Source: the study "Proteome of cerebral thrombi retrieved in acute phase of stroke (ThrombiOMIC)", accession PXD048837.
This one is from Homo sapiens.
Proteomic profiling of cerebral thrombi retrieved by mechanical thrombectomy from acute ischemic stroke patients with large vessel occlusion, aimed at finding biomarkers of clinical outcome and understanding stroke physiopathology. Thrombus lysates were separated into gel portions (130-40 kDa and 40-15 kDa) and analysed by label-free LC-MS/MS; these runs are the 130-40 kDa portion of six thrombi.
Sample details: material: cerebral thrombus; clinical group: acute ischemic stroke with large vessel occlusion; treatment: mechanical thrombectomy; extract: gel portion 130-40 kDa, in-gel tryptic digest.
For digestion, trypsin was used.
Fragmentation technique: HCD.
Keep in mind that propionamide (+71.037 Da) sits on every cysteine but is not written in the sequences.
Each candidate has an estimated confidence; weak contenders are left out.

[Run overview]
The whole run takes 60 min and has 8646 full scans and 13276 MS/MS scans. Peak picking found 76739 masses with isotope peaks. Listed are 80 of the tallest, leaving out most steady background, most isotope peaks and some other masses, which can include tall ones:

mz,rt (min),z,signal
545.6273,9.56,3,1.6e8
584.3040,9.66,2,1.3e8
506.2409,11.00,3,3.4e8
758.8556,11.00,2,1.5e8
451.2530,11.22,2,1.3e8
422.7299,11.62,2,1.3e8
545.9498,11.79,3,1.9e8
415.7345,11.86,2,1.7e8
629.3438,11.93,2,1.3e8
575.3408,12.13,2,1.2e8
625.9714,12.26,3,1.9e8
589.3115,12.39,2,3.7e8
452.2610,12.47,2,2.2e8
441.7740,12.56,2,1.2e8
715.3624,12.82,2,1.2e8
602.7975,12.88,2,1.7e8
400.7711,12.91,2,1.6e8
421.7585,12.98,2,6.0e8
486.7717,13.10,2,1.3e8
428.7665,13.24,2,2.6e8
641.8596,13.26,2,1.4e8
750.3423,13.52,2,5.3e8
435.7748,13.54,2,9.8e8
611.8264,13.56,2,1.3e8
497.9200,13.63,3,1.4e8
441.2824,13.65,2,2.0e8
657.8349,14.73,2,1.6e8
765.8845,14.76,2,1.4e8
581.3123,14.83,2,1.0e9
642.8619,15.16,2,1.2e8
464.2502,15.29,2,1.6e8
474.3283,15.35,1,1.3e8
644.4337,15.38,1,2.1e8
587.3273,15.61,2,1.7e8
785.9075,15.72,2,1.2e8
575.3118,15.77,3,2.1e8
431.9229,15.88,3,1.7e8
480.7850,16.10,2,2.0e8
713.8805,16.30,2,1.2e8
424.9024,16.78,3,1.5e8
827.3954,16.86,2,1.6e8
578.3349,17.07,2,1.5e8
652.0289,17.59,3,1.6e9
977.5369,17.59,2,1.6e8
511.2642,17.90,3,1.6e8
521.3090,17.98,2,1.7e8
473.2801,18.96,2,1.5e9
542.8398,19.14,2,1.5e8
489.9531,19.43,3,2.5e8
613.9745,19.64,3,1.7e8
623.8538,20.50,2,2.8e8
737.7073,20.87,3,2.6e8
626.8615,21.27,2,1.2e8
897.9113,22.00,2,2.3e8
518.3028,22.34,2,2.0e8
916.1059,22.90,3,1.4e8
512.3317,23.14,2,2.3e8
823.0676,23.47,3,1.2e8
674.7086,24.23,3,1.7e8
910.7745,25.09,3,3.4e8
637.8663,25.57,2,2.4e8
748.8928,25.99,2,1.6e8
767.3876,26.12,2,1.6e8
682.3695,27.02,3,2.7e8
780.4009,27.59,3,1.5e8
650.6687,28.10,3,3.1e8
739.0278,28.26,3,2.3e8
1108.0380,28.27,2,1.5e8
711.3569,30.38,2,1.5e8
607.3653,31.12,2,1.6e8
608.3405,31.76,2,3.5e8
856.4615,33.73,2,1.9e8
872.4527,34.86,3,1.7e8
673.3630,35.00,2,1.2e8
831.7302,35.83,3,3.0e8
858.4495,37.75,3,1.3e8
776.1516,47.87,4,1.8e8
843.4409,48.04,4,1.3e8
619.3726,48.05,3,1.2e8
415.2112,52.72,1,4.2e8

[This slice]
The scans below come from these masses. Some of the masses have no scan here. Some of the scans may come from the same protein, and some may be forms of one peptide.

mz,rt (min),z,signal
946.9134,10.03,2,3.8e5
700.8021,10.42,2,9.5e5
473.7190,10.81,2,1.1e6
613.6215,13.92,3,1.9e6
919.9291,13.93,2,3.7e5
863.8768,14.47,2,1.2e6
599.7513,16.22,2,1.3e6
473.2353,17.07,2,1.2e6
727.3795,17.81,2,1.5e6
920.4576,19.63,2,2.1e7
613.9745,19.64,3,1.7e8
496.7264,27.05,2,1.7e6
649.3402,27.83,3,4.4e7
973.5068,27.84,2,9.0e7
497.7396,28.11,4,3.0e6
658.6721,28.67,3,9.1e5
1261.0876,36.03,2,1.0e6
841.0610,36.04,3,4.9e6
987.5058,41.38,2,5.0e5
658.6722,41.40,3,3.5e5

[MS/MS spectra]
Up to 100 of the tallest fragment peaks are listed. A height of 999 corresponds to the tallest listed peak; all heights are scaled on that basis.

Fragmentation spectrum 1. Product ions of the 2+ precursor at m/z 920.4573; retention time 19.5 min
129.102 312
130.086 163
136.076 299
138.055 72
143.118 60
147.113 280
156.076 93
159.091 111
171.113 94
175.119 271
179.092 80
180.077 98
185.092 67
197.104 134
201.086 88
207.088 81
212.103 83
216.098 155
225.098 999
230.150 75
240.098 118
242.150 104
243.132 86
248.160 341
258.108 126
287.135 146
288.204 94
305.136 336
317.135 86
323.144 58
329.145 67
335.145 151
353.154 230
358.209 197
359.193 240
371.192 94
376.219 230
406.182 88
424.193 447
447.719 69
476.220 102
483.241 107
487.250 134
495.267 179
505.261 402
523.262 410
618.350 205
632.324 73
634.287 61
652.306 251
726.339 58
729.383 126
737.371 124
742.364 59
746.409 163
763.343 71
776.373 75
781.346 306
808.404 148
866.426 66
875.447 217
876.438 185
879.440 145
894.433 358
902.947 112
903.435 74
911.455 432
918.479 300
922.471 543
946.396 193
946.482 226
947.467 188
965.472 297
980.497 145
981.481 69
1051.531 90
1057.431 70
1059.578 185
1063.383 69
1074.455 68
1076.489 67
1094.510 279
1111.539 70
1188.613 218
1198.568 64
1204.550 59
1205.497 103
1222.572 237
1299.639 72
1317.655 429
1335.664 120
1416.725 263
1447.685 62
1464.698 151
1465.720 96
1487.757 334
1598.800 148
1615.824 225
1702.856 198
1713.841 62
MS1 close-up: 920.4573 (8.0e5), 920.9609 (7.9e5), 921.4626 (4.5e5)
Rank 1: HSQAVEELAEQLEQTK - 0.99
Peak identities: [(129.102, "y1-H2O+"), (130.086, "y1-NH3+"), (143.118, "internal AV-CO"), (147.113, "y1+"), (171.113, "internal AV"), (197.104, "a2+"), (201.086, "internal AE"), (207.088, "b2-H2O+"), (216.098, "internal SQ"), (225.098, "b2+"), (230.150, "y2-H2O+"), (240.098, "internal EQ-H2O"), (242.150, "internal QL"), (243.132, "internal EL"), (248.160, "y2+"), (258.108, "internal EQ"), (287.135, "internal SQA"), (329.145, "internal AEQ"), (335.145, "b3-H2O+"), (353.154, "b3+"), (358.209, "y3-H2O+"), (359.193, "y3-NH3+"), (371.192, "internal EQL"), (376.219, "y3+"), (406.182, "b4-H2O+"), (424.193, "b4+"), (447.719, "b8++"), (483.241, "b9++"), (487.250, "y4-H2O+"), (495.267, "a5+"), (505.261, "y4+"), (523.262, "b5+"), (618.350, "y5+"), (634.287, "b6-H2O+"), (652.306, "b6+"), (729.383, "y6-NH3+"), (746.409, "y6+"), (763.343, "b7-H2O+"), (781.346, "b7+"), (808.404, "y14++"), (875.447, "y7+"), (894.433, "b8+"), (911.455, "parent-H2O++"), (946.482, "y8+"), (947.467, "b9-H2O+"), (965.472, "b9+"), (1059.578, "y9+"), (1076.489, "b10-H2O+"), (1094.510, "b10+"), (1188.613, "y10+"), (1204.550, "b11-H2O+"), (1222.572, "b11+"), (1299.639, "y11-H2O+"), (1317.655, "y11+"), (1335.664, "b12+"), (1416.725, "y12+"), (1447.685, "b13-NH3+"), (1464.698, "b13+"), (1487.757, "y13+"), (1598.800, "y14-NH3+"), (1615.824, "y14+"), (1702.856, "y15+")]

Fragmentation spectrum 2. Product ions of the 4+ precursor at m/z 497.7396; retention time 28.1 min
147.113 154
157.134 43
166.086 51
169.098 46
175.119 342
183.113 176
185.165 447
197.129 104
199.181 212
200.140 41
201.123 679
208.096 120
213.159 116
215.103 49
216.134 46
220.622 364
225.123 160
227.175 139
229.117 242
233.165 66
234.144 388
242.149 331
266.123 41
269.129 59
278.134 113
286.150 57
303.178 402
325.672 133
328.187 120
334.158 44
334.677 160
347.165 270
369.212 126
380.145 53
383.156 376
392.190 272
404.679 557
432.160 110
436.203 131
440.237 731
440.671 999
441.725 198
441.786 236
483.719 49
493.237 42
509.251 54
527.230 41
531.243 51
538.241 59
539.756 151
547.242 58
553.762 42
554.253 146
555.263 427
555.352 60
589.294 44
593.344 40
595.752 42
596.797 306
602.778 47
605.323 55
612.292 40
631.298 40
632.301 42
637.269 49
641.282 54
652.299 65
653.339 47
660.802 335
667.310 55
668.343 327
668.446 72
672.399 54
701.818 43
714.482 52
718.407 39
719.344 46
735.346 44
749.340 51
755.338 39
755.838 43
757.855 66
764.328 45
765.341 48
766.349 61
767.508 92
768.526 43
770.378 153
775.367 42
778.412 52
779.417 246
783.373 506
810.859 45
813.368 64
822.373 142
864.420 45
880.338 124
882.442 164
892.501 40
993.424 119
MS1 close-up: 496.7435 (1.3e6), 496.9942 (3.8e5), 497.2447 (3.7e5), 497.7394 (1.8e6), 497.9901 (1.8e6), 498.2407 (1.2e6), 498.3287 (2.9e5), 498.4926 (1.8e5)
Rank 1: LQQELDDLLVDLDHQR + a calcium ion in place of two protons (+37.947 Da) (site open) - 0.90
Peak identities: [(175.119, "y1+"), (220.622, "y3++"), (225.123, "b2-NH3+"), (242.149, "b2+"), (269.129, "y4-H2O++"), (278.134, "y4++"), (286.150, "y2-NH3+"), (303.178, "y2+"), (325.672, "y5-H2O++"), (328.187, "internal LVD"), (334.677, "y5++"), (392.190, "y6++"), (440.237, "y3+"), (441.725, "y7++"), (493.237, "parent-H2O++++"), (538.241, "y4-NH3+"), (555.263, "y4+"), (631.298, "y10++"), (668.343, "y5+"), (766.349, "y6-NH3+"), (783.373, "y6+"), (880.338, "b7+"), (882.442, "y7+"), (993.424, "b8+")]

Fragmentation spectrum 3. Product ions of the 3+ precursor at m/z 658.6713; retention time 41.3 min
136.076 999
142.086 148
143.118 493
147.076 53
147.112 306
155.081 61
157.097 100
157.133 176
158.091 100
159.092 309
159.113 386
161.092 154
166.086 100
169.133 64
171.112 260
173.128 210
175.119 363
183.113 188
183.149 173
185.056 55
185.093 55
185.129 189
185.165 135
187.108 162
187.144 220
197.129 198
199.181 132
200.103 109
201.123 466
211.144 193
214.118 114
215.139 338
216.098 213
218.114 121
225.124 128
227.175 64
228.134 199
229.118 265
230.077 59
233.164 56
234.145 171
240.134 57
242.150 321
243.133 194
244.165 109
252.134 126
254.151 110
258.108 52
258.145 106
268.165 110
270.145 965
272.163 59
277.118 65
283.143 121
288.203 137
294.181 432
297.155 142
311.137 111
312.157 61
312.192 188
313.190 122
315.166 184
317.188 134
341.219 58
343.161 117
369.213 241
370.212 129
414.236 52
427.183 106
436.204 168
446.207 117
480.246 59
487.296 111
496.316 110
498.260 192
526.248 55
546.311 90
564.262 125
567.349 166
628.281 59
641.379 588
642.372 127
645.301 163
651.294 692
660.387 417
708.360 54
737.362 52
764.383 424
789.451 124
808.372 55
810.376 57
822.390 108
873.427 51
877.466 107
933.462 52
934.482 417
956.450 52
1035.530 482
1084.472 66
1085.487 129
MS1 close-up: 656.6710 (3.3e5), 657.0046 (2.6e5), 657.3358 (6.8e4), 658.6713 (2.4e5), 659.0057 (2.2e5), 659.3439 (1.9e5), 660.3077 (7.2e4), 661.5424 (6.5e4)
Rank 1: (+27.99)-LQVELDNVTGLLSQSDSK - 0.85
Peak identities: [(142.086, "b1+"), (147.112, "y1+"), (166.086, "y3-H2O++"), (234.145, "y2+"), (240.134, "internal VTG-H2O"), (242.150, "a2+"), (252.134, "b2-H2O+"), (258.145, "internal VTG"), (270.145, "b2+"), (297.155, "internal NVT-H2O"), (315.166, "internal NVT"), (341.219, "a3+"), (343.161, "internal LDN"), (369.213, "b3+"), (436.204, "y4+"), (480.246, "b4-H2O+"), (498.260, "b4+"), (564.262, "y5+"), (651.294, "y6+"), (708.360, "b6-H2O+"), (764.383, "y7+"), (877.466, "y8+"), (934.482, "y9+"), (1035.530, "y10+")]

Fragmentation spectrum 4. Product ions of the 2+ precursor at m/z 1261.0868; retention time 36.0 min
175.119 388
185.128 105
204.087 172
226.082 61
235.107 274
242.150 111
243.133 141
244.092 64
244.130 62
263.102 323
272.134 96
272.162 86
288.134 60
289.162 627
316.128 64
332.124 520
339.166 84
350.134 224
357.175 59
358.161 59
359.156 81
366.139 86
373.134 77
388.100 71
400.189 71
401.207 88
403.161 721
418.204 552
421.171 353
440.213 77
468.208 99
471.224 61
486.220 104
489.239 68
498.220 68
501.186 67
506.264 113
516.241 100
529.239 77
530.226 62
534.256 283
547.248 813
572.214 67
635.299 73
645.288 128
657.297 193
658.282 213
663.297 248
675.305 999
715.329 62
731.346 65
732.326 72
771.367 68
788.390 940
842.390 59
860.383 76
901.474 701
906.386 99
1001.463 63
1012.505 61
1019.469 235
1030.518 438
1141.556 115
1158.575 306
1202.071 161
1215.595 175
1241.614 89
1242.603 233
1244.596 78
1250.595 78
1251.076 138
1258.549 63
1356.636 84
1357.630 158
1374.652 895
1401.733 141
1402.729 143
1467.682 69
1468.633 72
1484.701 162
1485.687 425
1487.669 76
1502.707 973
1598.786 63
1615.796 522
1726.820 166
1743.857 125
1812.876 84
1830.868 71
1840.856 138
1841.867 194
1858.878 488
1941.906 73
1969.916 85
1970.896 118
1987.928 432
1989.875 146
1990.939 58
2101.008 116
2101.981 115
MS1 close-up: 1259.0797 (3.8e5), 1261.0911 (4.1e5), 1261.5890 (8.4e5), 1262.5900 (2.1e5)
Rank 1: DFSALES(+27.99)QLQDTQELLQEENR - 0.90
Peak identities: [(175.119, "y1+"), (185.128, "internal AL"), (226.082, "internal S(+27.99)Q-H2O"), (235.107, "a2+"), (242.150, "internal QL"), (243.133, "internal LE"), (244.092, "internal S(+27.99)Q"), (263.102, "b2+"), (272.134, "y2-NH3+"), (272.162, "internal SAL"), (289.162, "y2+"), (332.124, "b3-H2O+"), (339.166, "internal S(+27.99)QL-H2O"), (350.134, "b3+"), (357.175, "internal S(+27.99)QL"), (358.161, "internal LES(+27.99)"), (359.156, "internal TQE"), (373.134, "internal ES(+27.99)Q"), (403.161, "b4-H2O+"), (418.204, "y3+"), (421.171, "b4+"), (486.220, "internal LES(+27.99)Q"), (506.264, "a5+"), (516.241, "b5-H2O+"), (529.239, "y4-H2O+"), (534.256, "b5+"), (547.248, "y4+"), (635.299, "a6+"), (645.288, "b6-H2O+"), (657.297, "y5-H2O+"), (658.282, "y5-NH3+"), (663.297, "b6+"), (675.305, "y5+"), (771.367, "y6-NH3+"), (788.390, "y6+"), (901.474, "y7+"), (906.386, "b8+"), (1001.463, "b9-H2O+"), (1012.505, "y8-H2O+"), (1019.469, "b9+"), (1030.518, "y8+"), (1141.556, "y9-NH3+"), (1158.575, "y9+"), (1241.614, "y10-H2O+"), (1242.603, "y10-NH3+"), (1356.636, "y11-H2O+"), (1357.630, "y11-NH3+"), (1374.652, "y11+"), (1484.701, "y12-H2O+"), (1485.687, "y12-NH3+"), (1502.707, "y12+"), (1615.796, "y13+"), (1726.820, "y14-NH3+"), (1743.857, "y14+"), (1840.856, "y15-H2O+"), (1841.867, "y15-NH3+"), (1858.878, "y15+"), (1969.916, "y16-H2O+"), (1970.896, "y16-NH3+"), (1987.928, "y16+"), (2101.008, "y17+")]

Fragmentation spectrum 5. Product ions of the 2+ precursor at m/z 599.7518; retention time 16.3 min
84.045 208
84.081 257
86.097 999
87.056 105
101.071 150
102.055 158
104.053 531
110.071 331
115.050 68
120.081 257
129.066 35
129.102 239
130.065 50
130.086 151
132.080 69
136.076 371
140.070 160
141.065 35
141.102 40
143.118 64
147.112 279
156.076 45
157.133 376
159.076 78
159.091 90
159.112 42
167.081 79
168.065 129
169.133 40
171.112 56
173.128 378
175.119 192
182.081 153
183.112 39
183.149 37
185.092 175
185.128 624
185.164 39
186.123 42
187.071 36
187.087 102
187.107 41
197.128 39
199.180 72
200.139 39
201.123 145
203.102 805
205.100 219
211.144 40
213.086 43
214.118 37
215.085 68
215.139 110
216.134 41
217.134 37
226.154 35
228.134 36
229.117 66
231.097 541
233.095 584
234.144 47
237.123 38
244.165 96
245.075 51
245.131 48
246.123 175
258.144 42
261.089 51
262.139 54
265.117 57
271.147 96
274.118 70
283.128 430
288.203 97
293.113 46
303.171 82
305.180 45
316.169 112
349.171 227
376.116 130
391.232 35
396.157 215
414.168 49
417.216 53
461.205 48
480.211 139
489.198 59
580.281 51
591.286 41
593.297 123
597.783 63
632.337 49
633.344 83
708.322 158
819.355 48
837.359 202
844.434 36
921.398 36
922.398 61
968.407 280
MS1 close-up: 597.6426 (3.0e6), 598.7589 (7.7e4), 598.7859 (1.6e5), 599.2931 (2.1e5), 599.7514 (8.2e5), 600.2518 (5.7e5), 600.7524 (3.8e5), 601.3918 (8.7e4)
Rank 1: TEMEDLMS(+27.99)SK - 0.80 or TEMEDLMSS(+27.99)K - 0.10
Peak identities (top candidate): [(84.045, "Imm-E-H2O"), (84.081, "Imm-K-NH3"), (86.097, "Imm-L/I"), (102.055, "Imm-E"), (104.053, "Imm-M"), (129.102, "y1-H2O+"), (130.086, "y1-NH3+"), (147.112, "y1+"), (203.102, "a2+"), (213.086, "b2-H2O+"), (216.134, "y2-H2O+"), (231.097, "b2+"), (234.144, "y2+"), (349.171, "y3+"), (376.116, "internal MED"), (480.211, "y4+"), (489.198, "internal MEDL"), (593.297, "y5+"), (708.322, "y6+"), (819.355, "y7-H2O+"), (837.359, "y7+"), (968.407, "y8+")]

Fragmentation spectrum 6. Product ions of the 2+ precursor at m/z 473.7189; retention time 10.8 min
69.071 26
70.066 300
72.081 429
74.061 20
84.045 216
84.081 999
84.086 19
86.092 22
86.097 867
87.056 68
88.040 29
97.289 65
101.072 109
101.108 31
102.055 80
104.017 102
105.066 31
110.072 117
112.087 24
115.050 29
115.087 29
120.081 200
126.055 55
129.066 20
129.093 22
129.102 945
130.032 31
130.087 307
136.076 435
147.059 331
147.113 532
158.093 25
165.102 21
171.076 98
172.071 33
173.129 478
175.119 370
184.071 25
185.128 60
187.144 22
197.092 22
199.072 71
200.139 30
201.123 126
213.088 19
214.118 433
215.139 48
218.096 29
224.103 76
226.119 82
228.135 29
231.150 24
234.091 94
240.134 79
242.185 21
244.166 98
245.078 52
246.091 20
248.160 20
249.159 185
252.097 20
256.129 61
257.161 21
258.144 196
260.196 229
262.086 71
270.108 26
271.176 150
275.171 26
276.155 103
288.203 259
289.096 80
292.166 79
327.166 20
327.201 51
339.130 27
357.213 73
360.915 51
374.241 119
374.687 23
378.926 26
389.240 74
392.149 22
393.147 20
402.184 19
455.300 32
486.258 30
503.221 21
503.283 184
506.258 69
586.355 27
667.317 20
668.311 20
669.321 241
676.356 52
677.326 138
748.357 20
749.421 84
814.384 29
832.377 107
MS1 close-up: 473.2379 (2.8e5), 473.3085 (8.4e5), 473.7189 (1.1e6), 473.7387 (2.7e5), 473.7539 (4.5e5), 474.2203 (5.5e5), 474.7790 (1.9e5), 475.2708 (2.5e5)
Rank 1: (-17.03)-QSACNLEK - 0.99
Peak identities: [(84.045, "a1+"), (84.081, "Imm-K-NH3"), (86.097, "Imm-L/I"), (87.056, "Imm-N"), (101.072, "Imm-Q"), (101.108, "Imm-K"), (102.055, "Imm-E"), (129.102, "y1-H2O+"), (130.087, "y1-NH3+"), (147.113, "y1+"), (171.076, "a2+"), (199.072, "b2+"), (252.097, "b3-H2O+"), (258.144, "y2-H2O+"), (270.108, "b3+"), (276.155, "y2+"), (374.687, "y6++"), (389.240, "y3+"), (402.184, "internal CNL"), (486.258, "y4-NH3+"), (503.283, "y4+"), (677.326, "y5+"), (748.357, "y6+")]

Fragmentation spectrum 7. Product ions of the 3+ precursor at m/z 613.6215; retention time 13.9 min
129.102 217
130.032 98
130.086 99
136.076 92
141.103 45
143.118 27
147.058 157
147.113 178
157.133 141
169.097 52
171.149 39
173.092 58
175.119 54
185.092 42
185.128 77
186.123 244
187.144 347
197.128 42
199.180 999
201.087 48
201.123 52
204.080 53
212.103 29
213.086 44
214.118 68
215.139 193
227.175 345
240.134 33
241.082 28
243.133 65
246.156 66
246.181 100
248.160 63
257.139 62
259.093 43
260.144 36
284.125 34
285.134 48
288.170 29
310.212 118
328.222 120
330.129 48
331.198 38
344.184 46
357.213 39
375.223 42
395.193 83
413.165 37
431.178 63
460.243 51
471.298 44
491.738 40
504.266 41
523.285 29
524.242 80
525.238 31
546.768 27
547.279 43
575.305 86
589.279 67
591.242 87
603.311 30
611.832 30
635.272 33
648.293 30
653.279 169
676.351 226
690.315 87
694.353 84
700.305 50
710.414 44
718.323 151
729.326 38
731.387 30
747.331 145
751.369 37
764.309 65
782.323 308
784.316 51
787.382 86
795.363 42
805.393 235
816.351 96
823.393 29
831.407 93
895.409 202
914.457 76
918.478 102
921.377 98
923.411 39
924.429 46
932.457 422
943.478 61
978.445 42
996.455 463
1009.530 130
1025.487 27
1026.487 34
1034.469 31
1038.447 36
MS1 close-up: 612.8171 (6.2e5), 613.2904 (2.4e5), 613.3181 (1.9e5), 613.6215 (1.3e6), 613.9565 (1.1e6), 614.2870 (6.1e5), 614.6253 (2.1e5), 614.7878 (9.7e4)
Rank 1: KMEDSVGCLETAEEVK - 0.99
Peak identities: [(129.102, "y1-H2O+"), (130.086, "y1-NH3+"), (147.113, "y1+"), (246.181, "y2+"), (260.144, "b2+"), (357.213, "y3-H2O+"), (375.223, "y3+"), (504.266, "y4+"), (546.768, "y9++"), (575.305, "y5+"), (591.242, "b5+"), (676.351, "y6+"), (690.315, "b6+"), (729.326, "b7-H2O+"), (747.331, "b7+"), (787.382, "y7-H2O+"), (805.393, "y7+"), (918.478, "y8+"), (921.377, "b8+"), (1034.469, "b9+")]

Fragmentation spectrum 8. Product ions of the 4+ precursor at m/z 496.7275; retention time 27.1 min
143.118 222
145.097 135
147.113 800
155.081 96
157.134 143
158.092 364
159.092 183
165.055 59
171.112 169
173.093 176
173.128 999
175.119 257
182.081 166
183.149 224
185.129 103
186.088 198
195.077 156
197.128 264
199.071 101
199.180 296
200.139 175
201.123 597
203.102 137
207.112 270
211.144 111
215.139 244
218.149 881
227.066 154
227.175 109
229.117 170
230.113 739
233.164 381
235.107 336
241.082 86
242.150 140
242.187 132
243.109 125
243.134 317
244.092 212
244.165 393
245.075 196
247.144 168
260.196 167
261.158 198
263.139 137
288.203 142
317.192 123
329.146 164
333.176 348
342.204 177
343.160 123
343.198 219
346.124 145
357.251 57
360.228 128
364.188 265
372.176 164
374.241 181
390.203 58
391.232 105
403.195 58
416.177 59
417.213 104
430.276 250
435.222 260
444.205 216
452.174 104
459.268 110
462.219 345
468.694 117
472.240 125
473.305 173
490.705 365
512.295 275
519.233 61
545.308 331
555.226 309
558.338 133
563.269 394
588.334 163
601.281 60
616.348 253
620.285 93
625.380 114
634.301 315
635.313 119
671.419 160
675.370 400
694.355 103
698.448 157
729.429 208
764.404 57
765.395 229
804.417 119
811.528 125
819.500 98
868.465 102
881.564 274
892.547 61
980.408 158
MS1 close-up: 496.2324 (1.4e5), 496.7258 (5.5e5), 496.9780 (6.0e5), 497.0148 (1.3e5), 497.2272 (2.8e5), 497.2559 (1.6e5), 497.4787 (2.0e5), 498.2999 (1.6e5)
Rank 1: TQLEELEDELQATEDAK and a sodium ion in place of a proton (+21.982 Da), position not fixed by the fragments - 0.90
Peak identities: [(147.113, "y1+"), (200.139, "y2-H2O+"), (201.123, "y2-NH3+"), (218.149, "y2+"), (230.113, "b2+"), (333.176, "y3+"), (343.198, "b3+"), (346.124, "internal TED"), (372.176, "internal LEE"), (444.205, "y4-H2O+"), (462.219, "y4+"), (472.240, "b4+"), (563.269, "y5+"), (601.281, "b5+"), (634.301, "y6+"), (980.408, "b8+")]

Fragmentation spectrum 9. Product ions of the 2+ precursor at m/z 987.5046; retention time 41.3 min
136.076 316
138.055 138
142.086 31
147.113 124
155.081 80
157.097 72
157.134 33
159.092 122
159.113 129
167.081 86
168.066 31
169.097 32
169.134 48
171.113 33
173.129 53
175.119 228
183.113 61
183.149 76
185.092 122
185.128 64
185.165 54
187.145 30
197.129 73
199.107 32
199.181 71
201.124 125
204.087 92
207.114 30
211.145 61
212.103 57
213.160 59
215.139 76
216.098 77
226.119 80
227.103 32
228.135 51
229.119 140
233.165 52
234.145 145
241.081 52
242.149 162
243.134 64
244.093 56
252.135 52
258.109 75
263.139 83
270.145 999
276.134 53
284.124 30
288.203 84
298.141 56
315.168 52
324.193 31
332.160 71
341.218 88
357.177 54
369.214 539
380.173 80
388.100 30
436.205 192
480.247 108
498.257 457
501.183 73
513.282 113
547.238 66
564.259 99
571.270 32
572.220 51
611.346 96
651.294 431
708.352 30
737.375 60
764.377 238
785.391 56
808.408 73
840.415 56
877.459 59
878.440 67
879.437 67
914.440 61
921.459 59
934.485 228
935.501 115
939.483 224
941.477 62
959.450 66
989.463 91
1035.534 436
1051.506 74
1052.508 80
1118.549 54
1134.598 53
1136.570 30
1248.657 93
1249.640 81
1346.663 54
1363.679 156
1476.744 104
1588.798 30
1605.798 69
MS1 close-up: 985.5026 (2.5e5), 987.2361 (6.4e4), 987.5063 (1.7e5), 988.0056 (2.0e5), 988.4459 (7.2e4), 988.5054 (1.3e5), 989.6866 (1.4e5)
The same neutral mass as scan 3, in a different charge state and at about the same time. Recurring here: that scan's y2+, y4+, y5+, y6+, y7+, y8+, y9+ and y10+.
Rank 1: (+27.99)-LQVELDNVTGLLSQSDSK - 0.90
Peak identities: [(142.086, "b1+"), (147.113, "y1+"), (171.113, "internal GL"), (173.129, "internal VT-CO"), (183.113, "internal VT-H2O"), (201.124, "internal VT"), (215.139, "internal EL-CO"), (216.098, "internal SQ"), (228.135, "internal QV"), (229.119, "internal VE"), (234.145, "y2+"), (242.149, "a2+"), (243.134, "internal EL"), (252.135, "b2-H2O+"), (270.145, "b2+"), (315.168, "internal NVT"), (341.218, "a3+"), (357.177, "internal QVE"), (369.214, "b3+"), (436.205, "y4+"), (480.247, "b4-H2O+"), (498.257, "b4+"), (547.238, "y5-NH3+"), (564.259, "y5+"), (611.346, "b5+"), (651.294, "y6+"), (708.352, "b6-H2O+"), (764.377, "y7+"), (840.415, "b7+"), (877.459, "y8+"), (921.459, "b8-H2O+"), (934.485, "y9+"), (939.483, "b8+"), (1035.534, "y10+"), (1134.598, "y11+"), (1248.657, "y12+"), (1346.663, "y13-NH3+"), (1363.679, "y13+"), (1476.744, "y14+"), (1588.798, "y15-NH3+"), (1605.798, "y15+")]

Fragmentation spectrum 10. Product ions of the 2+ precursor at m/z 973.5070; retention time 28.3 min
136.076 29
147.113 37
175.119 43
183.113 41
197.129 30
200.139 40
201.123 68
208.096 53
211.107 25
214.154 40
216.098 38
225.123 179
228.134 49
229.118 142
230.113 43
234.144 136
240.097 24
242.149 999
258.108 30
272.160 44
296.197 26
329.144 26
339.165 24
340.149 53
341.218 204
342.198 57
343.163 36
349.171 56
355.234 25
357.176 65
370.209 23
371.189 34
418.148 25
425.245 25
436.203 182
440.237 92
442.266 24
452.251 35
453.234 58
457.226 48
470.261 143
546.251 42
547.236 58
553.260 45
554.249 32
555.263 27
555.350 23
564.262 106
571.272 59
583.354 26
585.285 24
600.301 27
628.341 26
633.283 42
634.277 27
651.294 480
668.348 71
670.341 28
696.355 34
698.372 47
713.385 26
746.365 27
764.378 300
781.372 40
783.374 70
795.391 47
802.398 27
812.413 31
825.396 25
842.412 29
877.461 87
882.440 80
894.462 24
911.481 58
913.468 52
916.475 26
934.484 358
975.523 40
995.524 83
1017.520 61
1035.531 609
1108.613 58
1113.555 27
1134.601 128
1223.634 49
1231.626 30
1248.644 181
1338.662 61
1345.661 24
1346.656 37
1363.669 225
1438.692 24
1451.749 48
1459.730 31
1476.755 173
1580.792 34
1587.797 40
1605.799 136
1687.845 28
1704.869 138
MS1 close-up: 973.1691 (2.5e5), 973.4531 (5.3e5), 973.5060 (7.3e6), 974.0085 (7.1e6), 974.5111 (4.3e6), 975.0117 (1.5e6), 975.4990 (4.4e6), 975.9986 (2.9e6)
Compared with scan 3, the neutral mass is about 27.99 Da lighter. Shared peaks include scan 3's y2+, y4+, y5+, y6+, y7+, y8+, y9+ and y10+. Shifted by that mass: that scan's b2+ to 242.149, b3+ to 341.218, b4+ to 470.261.
Rank 1: LQVELDNVTGLLSQSDSK - 0.99
Peak identities: [(147.113, "y1+"), (183.113, "internal VT-H2O"), (200.139, "internal QV-CO"), (201.123, "internal VT"), (211.107, "internal VE-H2O"), (214.154, "a2+"), (216.098, "internal SQ"), (225.123, "b2-NH3+"), (228.134, "internal QV"), (229.118, "internal VE"), (234.144, "y2+"), (242.149, "b2+"), (272.160, "internal TGL"), (329.144, "internal DNV"), (339.165, "internal QVE-H2O"), (341.218, "b3+"), (343.163, "internal LDN"), (349.171, "y3+"), (357.176, "internal QVE"), (436.203, "y4+"), (442.266, "a4+"), (452.251, "b4-H2O+"), (453.234, "b4-NH3+"), (457.226, "internal VELD"), (470.261, "b4+"), (546.251, "y5-H2O+"), (547.236, "y5-NH3+"), (564.262, "y5+"), (633.283, "y6-H2O+"), (651.294, "y6+"), (698.372, "b6+"), (746.365, "y7-H2O+"), (764.378, "y7+"), (795.391, "b7-NH3+"), (812.413, "b7+"), (877.461, "y8+"), (894.462, "b8-NH3+"), (911.481, "b8+"), (916.475, "y9-H2O+"), (934.484, "y9+"), (1017.520, "y10-H2O+"), (1035.531, "y10+"), (1134.601, "y11+"), (1231.626, "y12-NH3+"), (1248.644, "y12+"), (1345.661, "y13-H2O+"), (1346.656, "y13-H2O+ isotope"), (1363.669, "y13+"), (1459.730, "y14-NH3+"), (1476.755, "y14+"), (1587.797, "y15-H2O+"), (1605.799, "y15+"), (1687.845, "y16-NH3+"), (1704.869, "y16+")]

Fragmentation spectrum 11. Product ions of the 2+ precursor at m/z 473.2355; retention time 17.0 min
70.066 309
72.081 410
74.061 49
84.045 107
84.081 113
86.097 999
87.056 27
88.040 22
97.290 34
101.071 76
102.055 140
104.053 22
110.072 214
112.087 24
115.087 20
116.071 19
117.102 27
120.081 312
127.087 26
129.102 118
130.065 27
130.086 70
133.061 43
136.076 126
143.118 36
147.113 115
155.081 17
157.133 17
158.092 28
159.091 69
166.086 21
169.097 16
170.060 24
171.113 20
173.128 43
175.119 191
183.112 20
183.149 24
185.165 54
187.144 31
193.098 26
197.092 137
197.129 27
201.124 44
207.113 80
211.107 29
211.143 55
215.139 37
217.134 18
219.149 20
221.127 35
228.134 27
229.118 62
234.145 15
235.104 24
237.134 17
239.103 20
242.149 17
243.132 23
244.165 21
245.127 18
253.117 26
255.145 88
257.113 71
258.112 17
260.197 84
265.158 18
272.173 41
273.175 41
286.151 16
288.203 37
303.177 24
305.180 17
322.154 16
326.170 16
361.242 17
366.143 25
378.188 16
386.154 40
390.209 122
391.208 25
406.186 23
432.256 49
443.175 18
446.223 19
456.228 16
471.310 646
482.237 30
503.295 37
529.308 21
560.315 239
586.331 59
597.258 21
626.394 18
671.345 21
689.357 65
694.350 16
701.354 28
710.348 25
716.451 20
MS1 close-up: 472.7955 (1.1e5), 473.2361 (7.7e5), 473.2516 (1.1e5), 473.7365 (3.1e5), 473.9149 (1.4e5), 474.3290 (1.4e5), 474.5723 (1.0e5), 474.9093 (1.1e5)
Rank 1: (+27.99)-DLEGLSQR - 0.85
Peak identities: [(84.045, "Imm-E-H2O"), (86.097, "Imm-L/I"), (88.040, "Imm-D"), (101.071, "Imm-Q"), (102.055, "Imm-E"), (112.087, "Imm-R-NH3"), (158.092, "y1-NH3+"), (175.119, "y1+"), (229.118, "a2+"), (239.103, "b2-H2O+"), (257.113, "b2+"), (286.151, "y2-NH3+"), (303.177, "y2+"), (386.154, "b3+"), (390.209, "y3+"), (443.175, "b4+"), (503.295, "y4+"), (560.315, "y5+"), (671.345, "y6-H2O+"), (689.357, "y6+")]

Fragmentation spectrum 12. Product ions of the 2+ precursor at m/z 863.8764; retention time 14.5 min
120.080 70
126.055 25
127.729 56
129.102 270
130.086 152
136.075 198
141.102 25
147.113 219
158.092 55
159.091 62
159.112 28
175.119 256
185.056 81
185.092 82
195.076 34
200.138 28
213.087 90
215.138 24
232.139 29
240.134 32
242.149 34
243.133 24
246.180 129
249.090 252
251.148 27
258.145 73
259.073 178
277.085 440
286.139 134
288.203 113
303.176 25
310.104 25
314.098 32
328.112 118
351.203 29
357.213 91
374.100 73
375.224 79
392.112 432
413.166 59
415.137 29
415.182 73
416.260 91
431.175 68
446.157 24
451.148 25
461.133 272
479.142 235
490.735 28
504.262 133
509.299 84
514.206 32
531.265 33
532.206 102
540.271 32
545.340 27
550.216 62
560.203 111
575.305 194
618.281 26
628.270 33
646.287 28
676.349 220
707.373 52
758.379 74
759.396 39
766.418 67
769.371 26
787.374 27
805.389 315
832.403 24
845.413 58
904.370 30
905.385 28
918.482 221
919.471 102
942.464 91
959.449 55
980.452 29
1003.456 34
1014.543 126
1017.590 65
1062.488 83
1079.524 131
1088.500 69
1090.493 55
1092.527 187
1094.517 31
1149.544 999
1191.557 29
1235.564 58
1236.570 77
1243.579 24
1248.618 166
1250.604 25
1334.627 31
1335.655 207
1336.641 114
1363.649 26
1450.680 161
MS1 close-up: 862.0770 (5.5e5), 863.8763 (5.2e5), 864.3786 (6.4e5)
Compared with scan 7, this peptide measures about 112.10 Da lighter. Recurring here: that scan's y1+, y2+, y3+, y4+, y5+, y6+, y7+ and y8+. Shifted by that mass: that scan's b5+ to 479.142 (b4+ here).
Rank 1: M(+15.99)EDSVGCLETAEEVK - 0.99
Peak identities: [(129.102, "y1-H2O+"), (130.086, "y1-NH3+"), (147.113, "y1+"), (213.087, "b2-CH4SO+"), (215.138, "internal LE-CO"), (243.133, "internal LE"), (246.180, "y2+"), (249.090, "a2+"), (259.073, "b2-H2O+"), (277.085, "b2+"), (328.112, "b3-CH4SO+"), (357.213, "y3-H2O+"), (374.100, "b3-H2O+"), (375.224, "y3+"), (392.112, "b3+"), (431.175, "internal EDSV"), (451.148, "a4+"), (461.133, "b4-H2O+"), (479.142, "b4+"), (504.262, "y4+"), (560.203, "b5-H2O+"), (575.305, "y5+"), (676.349, "y6+"), (787.374, "y7-H2O+"), (805.389, "y7+"), (904.370, "b8-H2O+"), (918.482, "y8+"), (1092.527, "y9+"), (1149.544, "y10+"), (1248.618, "y11+"), (1335.655, "y12+"), (1450.680, "y13+")]

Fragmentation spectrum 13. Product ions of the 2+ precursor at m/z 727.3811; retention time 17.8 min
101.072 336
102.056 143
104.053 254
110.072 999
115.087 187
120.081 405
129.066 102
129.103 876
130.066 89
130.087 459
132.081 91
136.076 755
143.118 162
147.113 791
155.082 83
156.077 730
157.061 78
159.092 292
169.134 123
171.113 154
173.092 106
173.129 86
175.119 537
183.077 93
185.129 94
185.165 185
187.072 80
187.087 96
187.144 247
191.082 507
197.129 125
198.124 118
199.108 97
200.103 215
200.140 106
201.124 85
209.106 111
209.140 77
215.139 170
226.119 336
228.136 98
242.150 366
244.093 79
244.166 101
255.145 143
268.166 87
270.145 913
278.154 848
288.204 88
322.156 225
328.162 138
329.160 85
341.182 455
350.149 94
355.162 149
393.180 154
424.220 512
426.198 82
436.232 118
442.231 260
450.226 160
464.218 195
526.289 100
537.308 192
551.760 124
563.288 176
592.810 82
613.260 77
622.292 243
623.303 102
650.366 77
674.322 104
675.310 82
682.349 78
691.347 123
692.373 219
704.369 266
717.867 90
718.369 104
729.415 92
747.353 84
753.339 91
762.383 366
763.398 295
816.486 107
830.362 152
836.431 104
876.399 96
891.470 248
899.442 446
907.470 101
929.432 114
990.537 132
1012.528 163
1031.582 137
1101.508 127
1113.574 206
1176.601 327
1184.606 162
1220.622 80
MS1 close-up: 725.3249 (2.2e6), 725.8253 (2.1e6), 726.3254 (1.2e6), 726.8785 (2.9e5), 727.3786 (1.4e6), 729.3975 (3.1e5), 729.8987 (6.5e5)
Rank 1: (+27.99)-QIATLHAQVADMK - 0.90
Peak identities: [(101.072, "Imm-Q"), (104.053, "Imm-M"), (110.072, "Imm-H"), (129.066, "a1+"), (129.103, "y1-H2O+"), (130.087, "y1-NH3+"), (143.118, "internal VA-CO"), (147.113, "y1+"), (155.082, "internal AT-H2O"), (157.061, "b1+"), (171.113, "internal VA"), (173.092, "internal AT"), (185.129, "internal IA"), (187.072, "internal AD"), (187.144, "internal TL-CO"), (197.129, "internal TL-H2O"), (200.103, "internal AQ"), (200.140, "internal QV-CO"), (215.139, "internal TL"), (228.136, "internal QV"), (242.150, "a2+"), (270.145, "b2+"), (278.154, "y2+"), (341.182, "b3+"), (393.180, "y3+"), (424.220, "b4-H2O+"), (436.232, "internal HAQV"), (442.231, "b4+"), (450.226, "y8++"), (464.218, "y4+"), (537.308, "b5-H2O+"), (563.288, "y5+"), (592.810, "y11++"), (674.322, "y6-NH3+"), (691.347, "y6+"), (692.373, "b6+"), (718.369, "parent-H2O++"), (762.383, "y7+"), (891.470, "b8+"), (899.442, "y8+"), (990.537, "b9+"), (1012.528, "y9+"), (1113.574, "y10+"), (1176.601, "b11+"), (1184.606, "y11+")]

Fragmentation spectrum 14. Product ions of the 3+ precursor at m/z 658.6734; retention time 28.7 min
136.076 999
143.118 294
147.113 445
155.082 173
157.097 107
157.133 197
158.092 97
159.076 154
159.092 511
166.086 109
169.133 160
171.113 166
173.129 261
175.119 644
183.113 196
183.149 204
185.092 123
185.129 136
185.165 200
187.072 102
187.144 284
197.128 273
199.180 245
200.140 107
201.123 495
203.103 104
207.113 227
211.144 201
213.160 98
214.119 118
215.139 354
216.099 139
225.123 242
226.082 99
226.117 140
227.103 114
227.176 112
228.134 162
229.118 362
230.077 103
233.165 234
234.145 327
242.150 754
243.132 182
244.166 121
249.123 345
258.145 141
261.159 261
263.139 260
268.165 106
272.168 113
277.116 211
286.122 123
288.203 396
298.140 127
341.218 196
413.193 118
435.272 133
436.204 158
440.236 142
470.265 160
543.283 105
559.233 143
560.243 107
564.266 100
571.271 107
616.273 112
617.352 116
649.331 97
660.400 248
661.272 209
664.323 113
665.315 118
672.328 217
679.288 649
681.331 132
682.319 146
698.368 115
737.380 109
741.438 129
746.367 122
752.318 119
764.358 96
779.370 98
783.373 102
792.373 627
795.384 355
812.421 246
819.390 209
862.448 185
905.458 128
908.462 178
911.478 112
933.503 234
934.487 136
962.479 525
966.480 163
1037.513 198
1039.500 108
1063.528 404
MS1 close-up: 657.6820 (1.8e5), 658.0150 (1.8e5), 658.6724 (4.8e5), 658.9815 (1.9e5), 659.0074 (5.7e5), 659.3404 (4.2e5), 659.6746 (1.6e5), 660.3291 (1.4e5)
Same neutral mass as scan 9, at another charge, but 13 min earlier. A modification may sit on another residue here, which would move the fragments between the two sites. Shared peaks include that scan's y1+, y2+, y4+ and y5+.
Rank 1: LQVELDNVTGLLS(+27.99)QSDSK - 0.90
Peak identities: [(147.113, "y1+"), (166.086, "y3-H2O++"), (225.123, "b2-NH3+"), (234.145, "y2+"), (242.150, "b2+"), (258.145, "internal VTG"), (341.218, "b3+"), (436.204, "y4+"), (470.265, "b4+"), (564.266, "y5+"), (661.272, "y6-H2O+"), (679.288, "y6+"), (698.368, "b6+"), (792.373, "y7+"), (795.384, "b7-NH3+"), (812.421, "b7+"), (905.458, "y8+"), (911.478, "b8+"), (962.479, "y9+"), (1063.528, "y10+")]

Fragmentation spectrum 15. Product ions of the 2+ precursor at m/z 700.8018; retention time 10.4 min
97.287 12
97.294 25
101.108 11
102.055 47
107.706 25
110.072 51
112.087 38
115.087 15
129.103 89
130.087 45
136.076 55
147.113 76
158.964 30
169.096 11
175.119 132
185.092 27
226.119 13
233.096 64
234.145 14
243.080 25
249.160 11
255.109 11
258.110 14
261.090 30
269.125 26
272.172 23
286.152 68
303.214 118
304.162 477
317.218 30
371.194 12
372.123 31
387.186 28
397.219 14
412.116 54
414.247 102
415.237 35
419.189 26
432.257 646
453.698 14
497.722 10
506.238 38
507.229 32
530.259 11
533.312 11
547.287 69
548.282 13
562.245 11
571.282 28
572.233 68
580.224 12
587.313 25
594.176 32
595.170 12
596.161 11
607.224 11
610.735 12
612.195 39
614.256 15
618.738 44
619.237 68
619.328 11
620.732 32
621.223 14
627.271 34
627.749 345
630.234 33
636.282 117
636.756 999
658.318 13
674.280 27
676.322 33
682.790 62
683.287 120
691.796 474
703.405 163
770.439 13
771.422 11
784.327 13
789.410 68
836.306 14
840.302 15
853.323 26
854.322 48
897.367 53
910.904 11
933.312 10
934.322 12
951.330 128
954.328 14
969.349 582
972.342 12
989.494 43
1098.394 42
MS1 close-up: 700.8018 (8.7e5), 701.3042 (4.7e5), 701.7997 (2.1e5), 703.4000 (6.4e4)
Rank 1: EMEAELEDERK plus a sodium ion in place of a proton (+21.982 Da), site not determined - 0.90
Peak identities: [(101.108, "Imm-K"), (102.055, "a1+"), (112.087, "Imm-R-NH3"), (129.103, "y1-H2O+"), (130.087, "y1-NH3+"), (147.113, "y1+"), (233.096, "a2+"), (243.080, "b2-H2O+"), (261.090, "b2+"), (286.152, "internal ER"), (303.214, "y2+"), (412.116, "b3+"), (414.247, "y3-H2O+"), (432.257, "y3+"), (530.259, "y4-NH3+"), (547.287, "y4+"), (562.245, "y9-NH3++"), (612.195, "b5+"), (619.237, "b10-NH3++"), (627.271, "y10-H2O++"), (627.749, "b10++"), (636.282, "y10++"), (658.318, "y5-H2O+"), (676.322, "y5+"), (691.796, "parent-H2O++"), (789.410, "y6+"), (836.306, "b7-H2O+"), (854.322, "b7+"), (951.330, "b8-H2O+"), (969.349, "b8+"), (989.494, "y8+"), (1098.394, "b9+")]

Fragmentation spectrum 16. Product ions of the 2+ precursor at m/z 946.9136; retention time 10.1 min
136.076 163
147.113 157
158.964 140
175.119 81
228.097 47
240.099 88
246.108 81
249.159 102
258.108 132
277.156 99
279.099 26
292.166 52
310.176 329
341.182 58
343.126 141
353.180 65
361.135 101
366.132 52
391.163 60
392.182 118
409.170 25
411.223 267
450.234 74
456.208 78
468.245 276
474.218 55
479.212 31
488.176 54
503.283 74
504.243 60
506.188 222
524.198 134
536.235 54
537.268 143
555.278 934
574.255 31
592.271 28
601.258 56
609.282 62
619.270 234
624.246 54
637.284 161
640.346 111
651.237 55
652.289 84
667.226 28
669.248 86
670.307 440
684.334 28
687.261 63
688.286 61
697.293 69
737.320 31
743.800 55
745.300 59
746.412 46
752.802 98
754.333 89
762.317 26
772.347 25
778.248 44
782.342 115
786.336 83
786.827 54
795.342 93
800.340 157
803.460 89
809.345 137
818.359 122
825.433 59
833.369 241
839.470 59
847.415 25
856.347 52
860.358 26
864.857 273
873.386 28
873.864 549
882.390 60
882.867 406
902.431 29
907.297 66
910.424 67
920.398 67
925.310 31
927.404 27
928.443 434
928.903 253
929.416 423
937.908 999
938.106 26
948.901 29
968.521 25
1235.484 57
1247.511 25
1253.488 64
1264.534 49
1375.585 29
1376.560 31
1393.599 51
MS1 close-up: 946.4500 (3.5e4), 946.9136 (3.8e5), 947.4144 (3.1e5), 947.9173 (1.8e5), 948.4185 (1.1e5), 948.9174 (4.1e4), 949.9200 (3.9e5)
Rank 1: EQLEEEEEAKHNLEK and a calcium ion in place of two protons (+37.947 Da), position not fixed by the fragments - 0.90
Peak identities: [(147.113, "y1+"), (240.099, "b2-H2O+"), (258.108, "b2+"), (353.180, "b3-H2O+"), (503.283, "y4+"), (640.346, "y5+"), (687.261, "b11-NH3++"), (688.286, "y11-H2O++"), (697.293, "y11++"), (743.800, "b12-H2O++"), (752.802, "b12++"), (778.248, "b6-H2O+"), (800.340, "b13-H2O++"), (809.345, "b13++"), (818.359, "y13++"), (839.470, "y7+"), (864.857, "b14-H2O++"), (873.386, "y14-H2O++"), (873.864, "b14++"), (882.390, "y14++"), (907.297, "b7-H2O+"), (925.310, "b7+"), (937.908, "parent-H2O++"), (968.521, "y8+"), (1235.484, "b10-H2O+"), (1247.511, "y10-NH3+"), (1253.488, "b10+"), (1264.534, "y10+"), (1375.585, "y11-H2O+"), (1376.560, "y11-NH3+"), (1393.599, "y11+")]

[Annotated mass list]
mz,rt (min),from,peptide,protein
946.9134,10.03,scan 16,"EQLEEEEEAKHNLEK and a calcium ion in place of two protons (+37.947 Da), position not fixed by the fragments",MYH9
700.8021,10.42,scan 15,EMEAELEDERK with a sodium ion in place of a proton (+21.982 Da); the site is not settled,MYH9
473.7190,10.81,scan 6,(-17.03)-QSACNLEK,MYH9
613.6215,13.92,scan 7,KMEDSVGCLETAEEVK,MYH9
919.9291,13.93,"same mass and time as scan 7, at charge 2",KMEDSVGCLETAEEVK,MYH9
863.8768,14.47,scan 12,M(+15.99)EDSVGCLETAEEVK,MYH9
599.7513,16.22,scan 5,TEMEDLMS(+27.99)SK (site uncertain),MYH9
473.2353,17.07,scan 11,(+27.99)-DLEGLSQR,MYH9
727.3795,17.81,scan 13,(+27.99)-QIATLHAQVADMK,MYH9
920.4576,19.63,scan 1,HSQAVEELAEQLEQTK,MYH9
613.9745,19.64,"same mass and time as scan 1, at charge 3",HSQAVEELAEQLEQTK,MYH9
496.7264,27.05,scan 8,TQLEELEDELQATEDAK with a sodium ion in place of a proton (+21.982 Da) (unlocalised),MYH9 (or a close relative)
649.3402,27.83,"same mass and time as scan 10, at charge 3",LQVELDNVTGLLSQSDSK,MYH9
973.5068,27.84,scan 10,LQVELDNVTGLLSQSDSK,MYH9
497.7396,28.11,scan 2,LQQELDDLLVDLDHQR with a calcium ion in place of two protons (+37.947 Da); the site is not settled,MYH9
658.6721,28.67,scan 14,LQVELDNVTGLLS(+27.99)QSDSK,MYH9
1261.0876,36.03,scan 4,DFSALES(+27.99)QLQDTQELLQEENR,MYH9
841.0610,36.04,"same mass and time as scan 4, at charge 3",DFSALES(+27.99)QLQDTQELLQEENR,MYH9
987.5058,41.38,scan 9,(+27.99)-LQVELDNVTGLLSQSDSK,MYH9
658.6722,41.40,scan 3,(+27.99)-LQVELDNVTGLLSQSDSK,MYH9

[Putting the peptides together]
- Scans 1, 2, 3, 4, 5, 6, 7, 8, 9, 10, 11, 12, 13, 14, 15 and 16: 13 peptides of Myosin-9 (MYH9, P35579). These scans cover residues 1194-1209, 1278-1295, 1302-1322, 1343-1370, 1372-1387, 1393-1400, 1418-1441, 1504-1513, 1539-1555 and 1593-1603 of its 1960 residues. 1 of the peptides could also come from a close relative.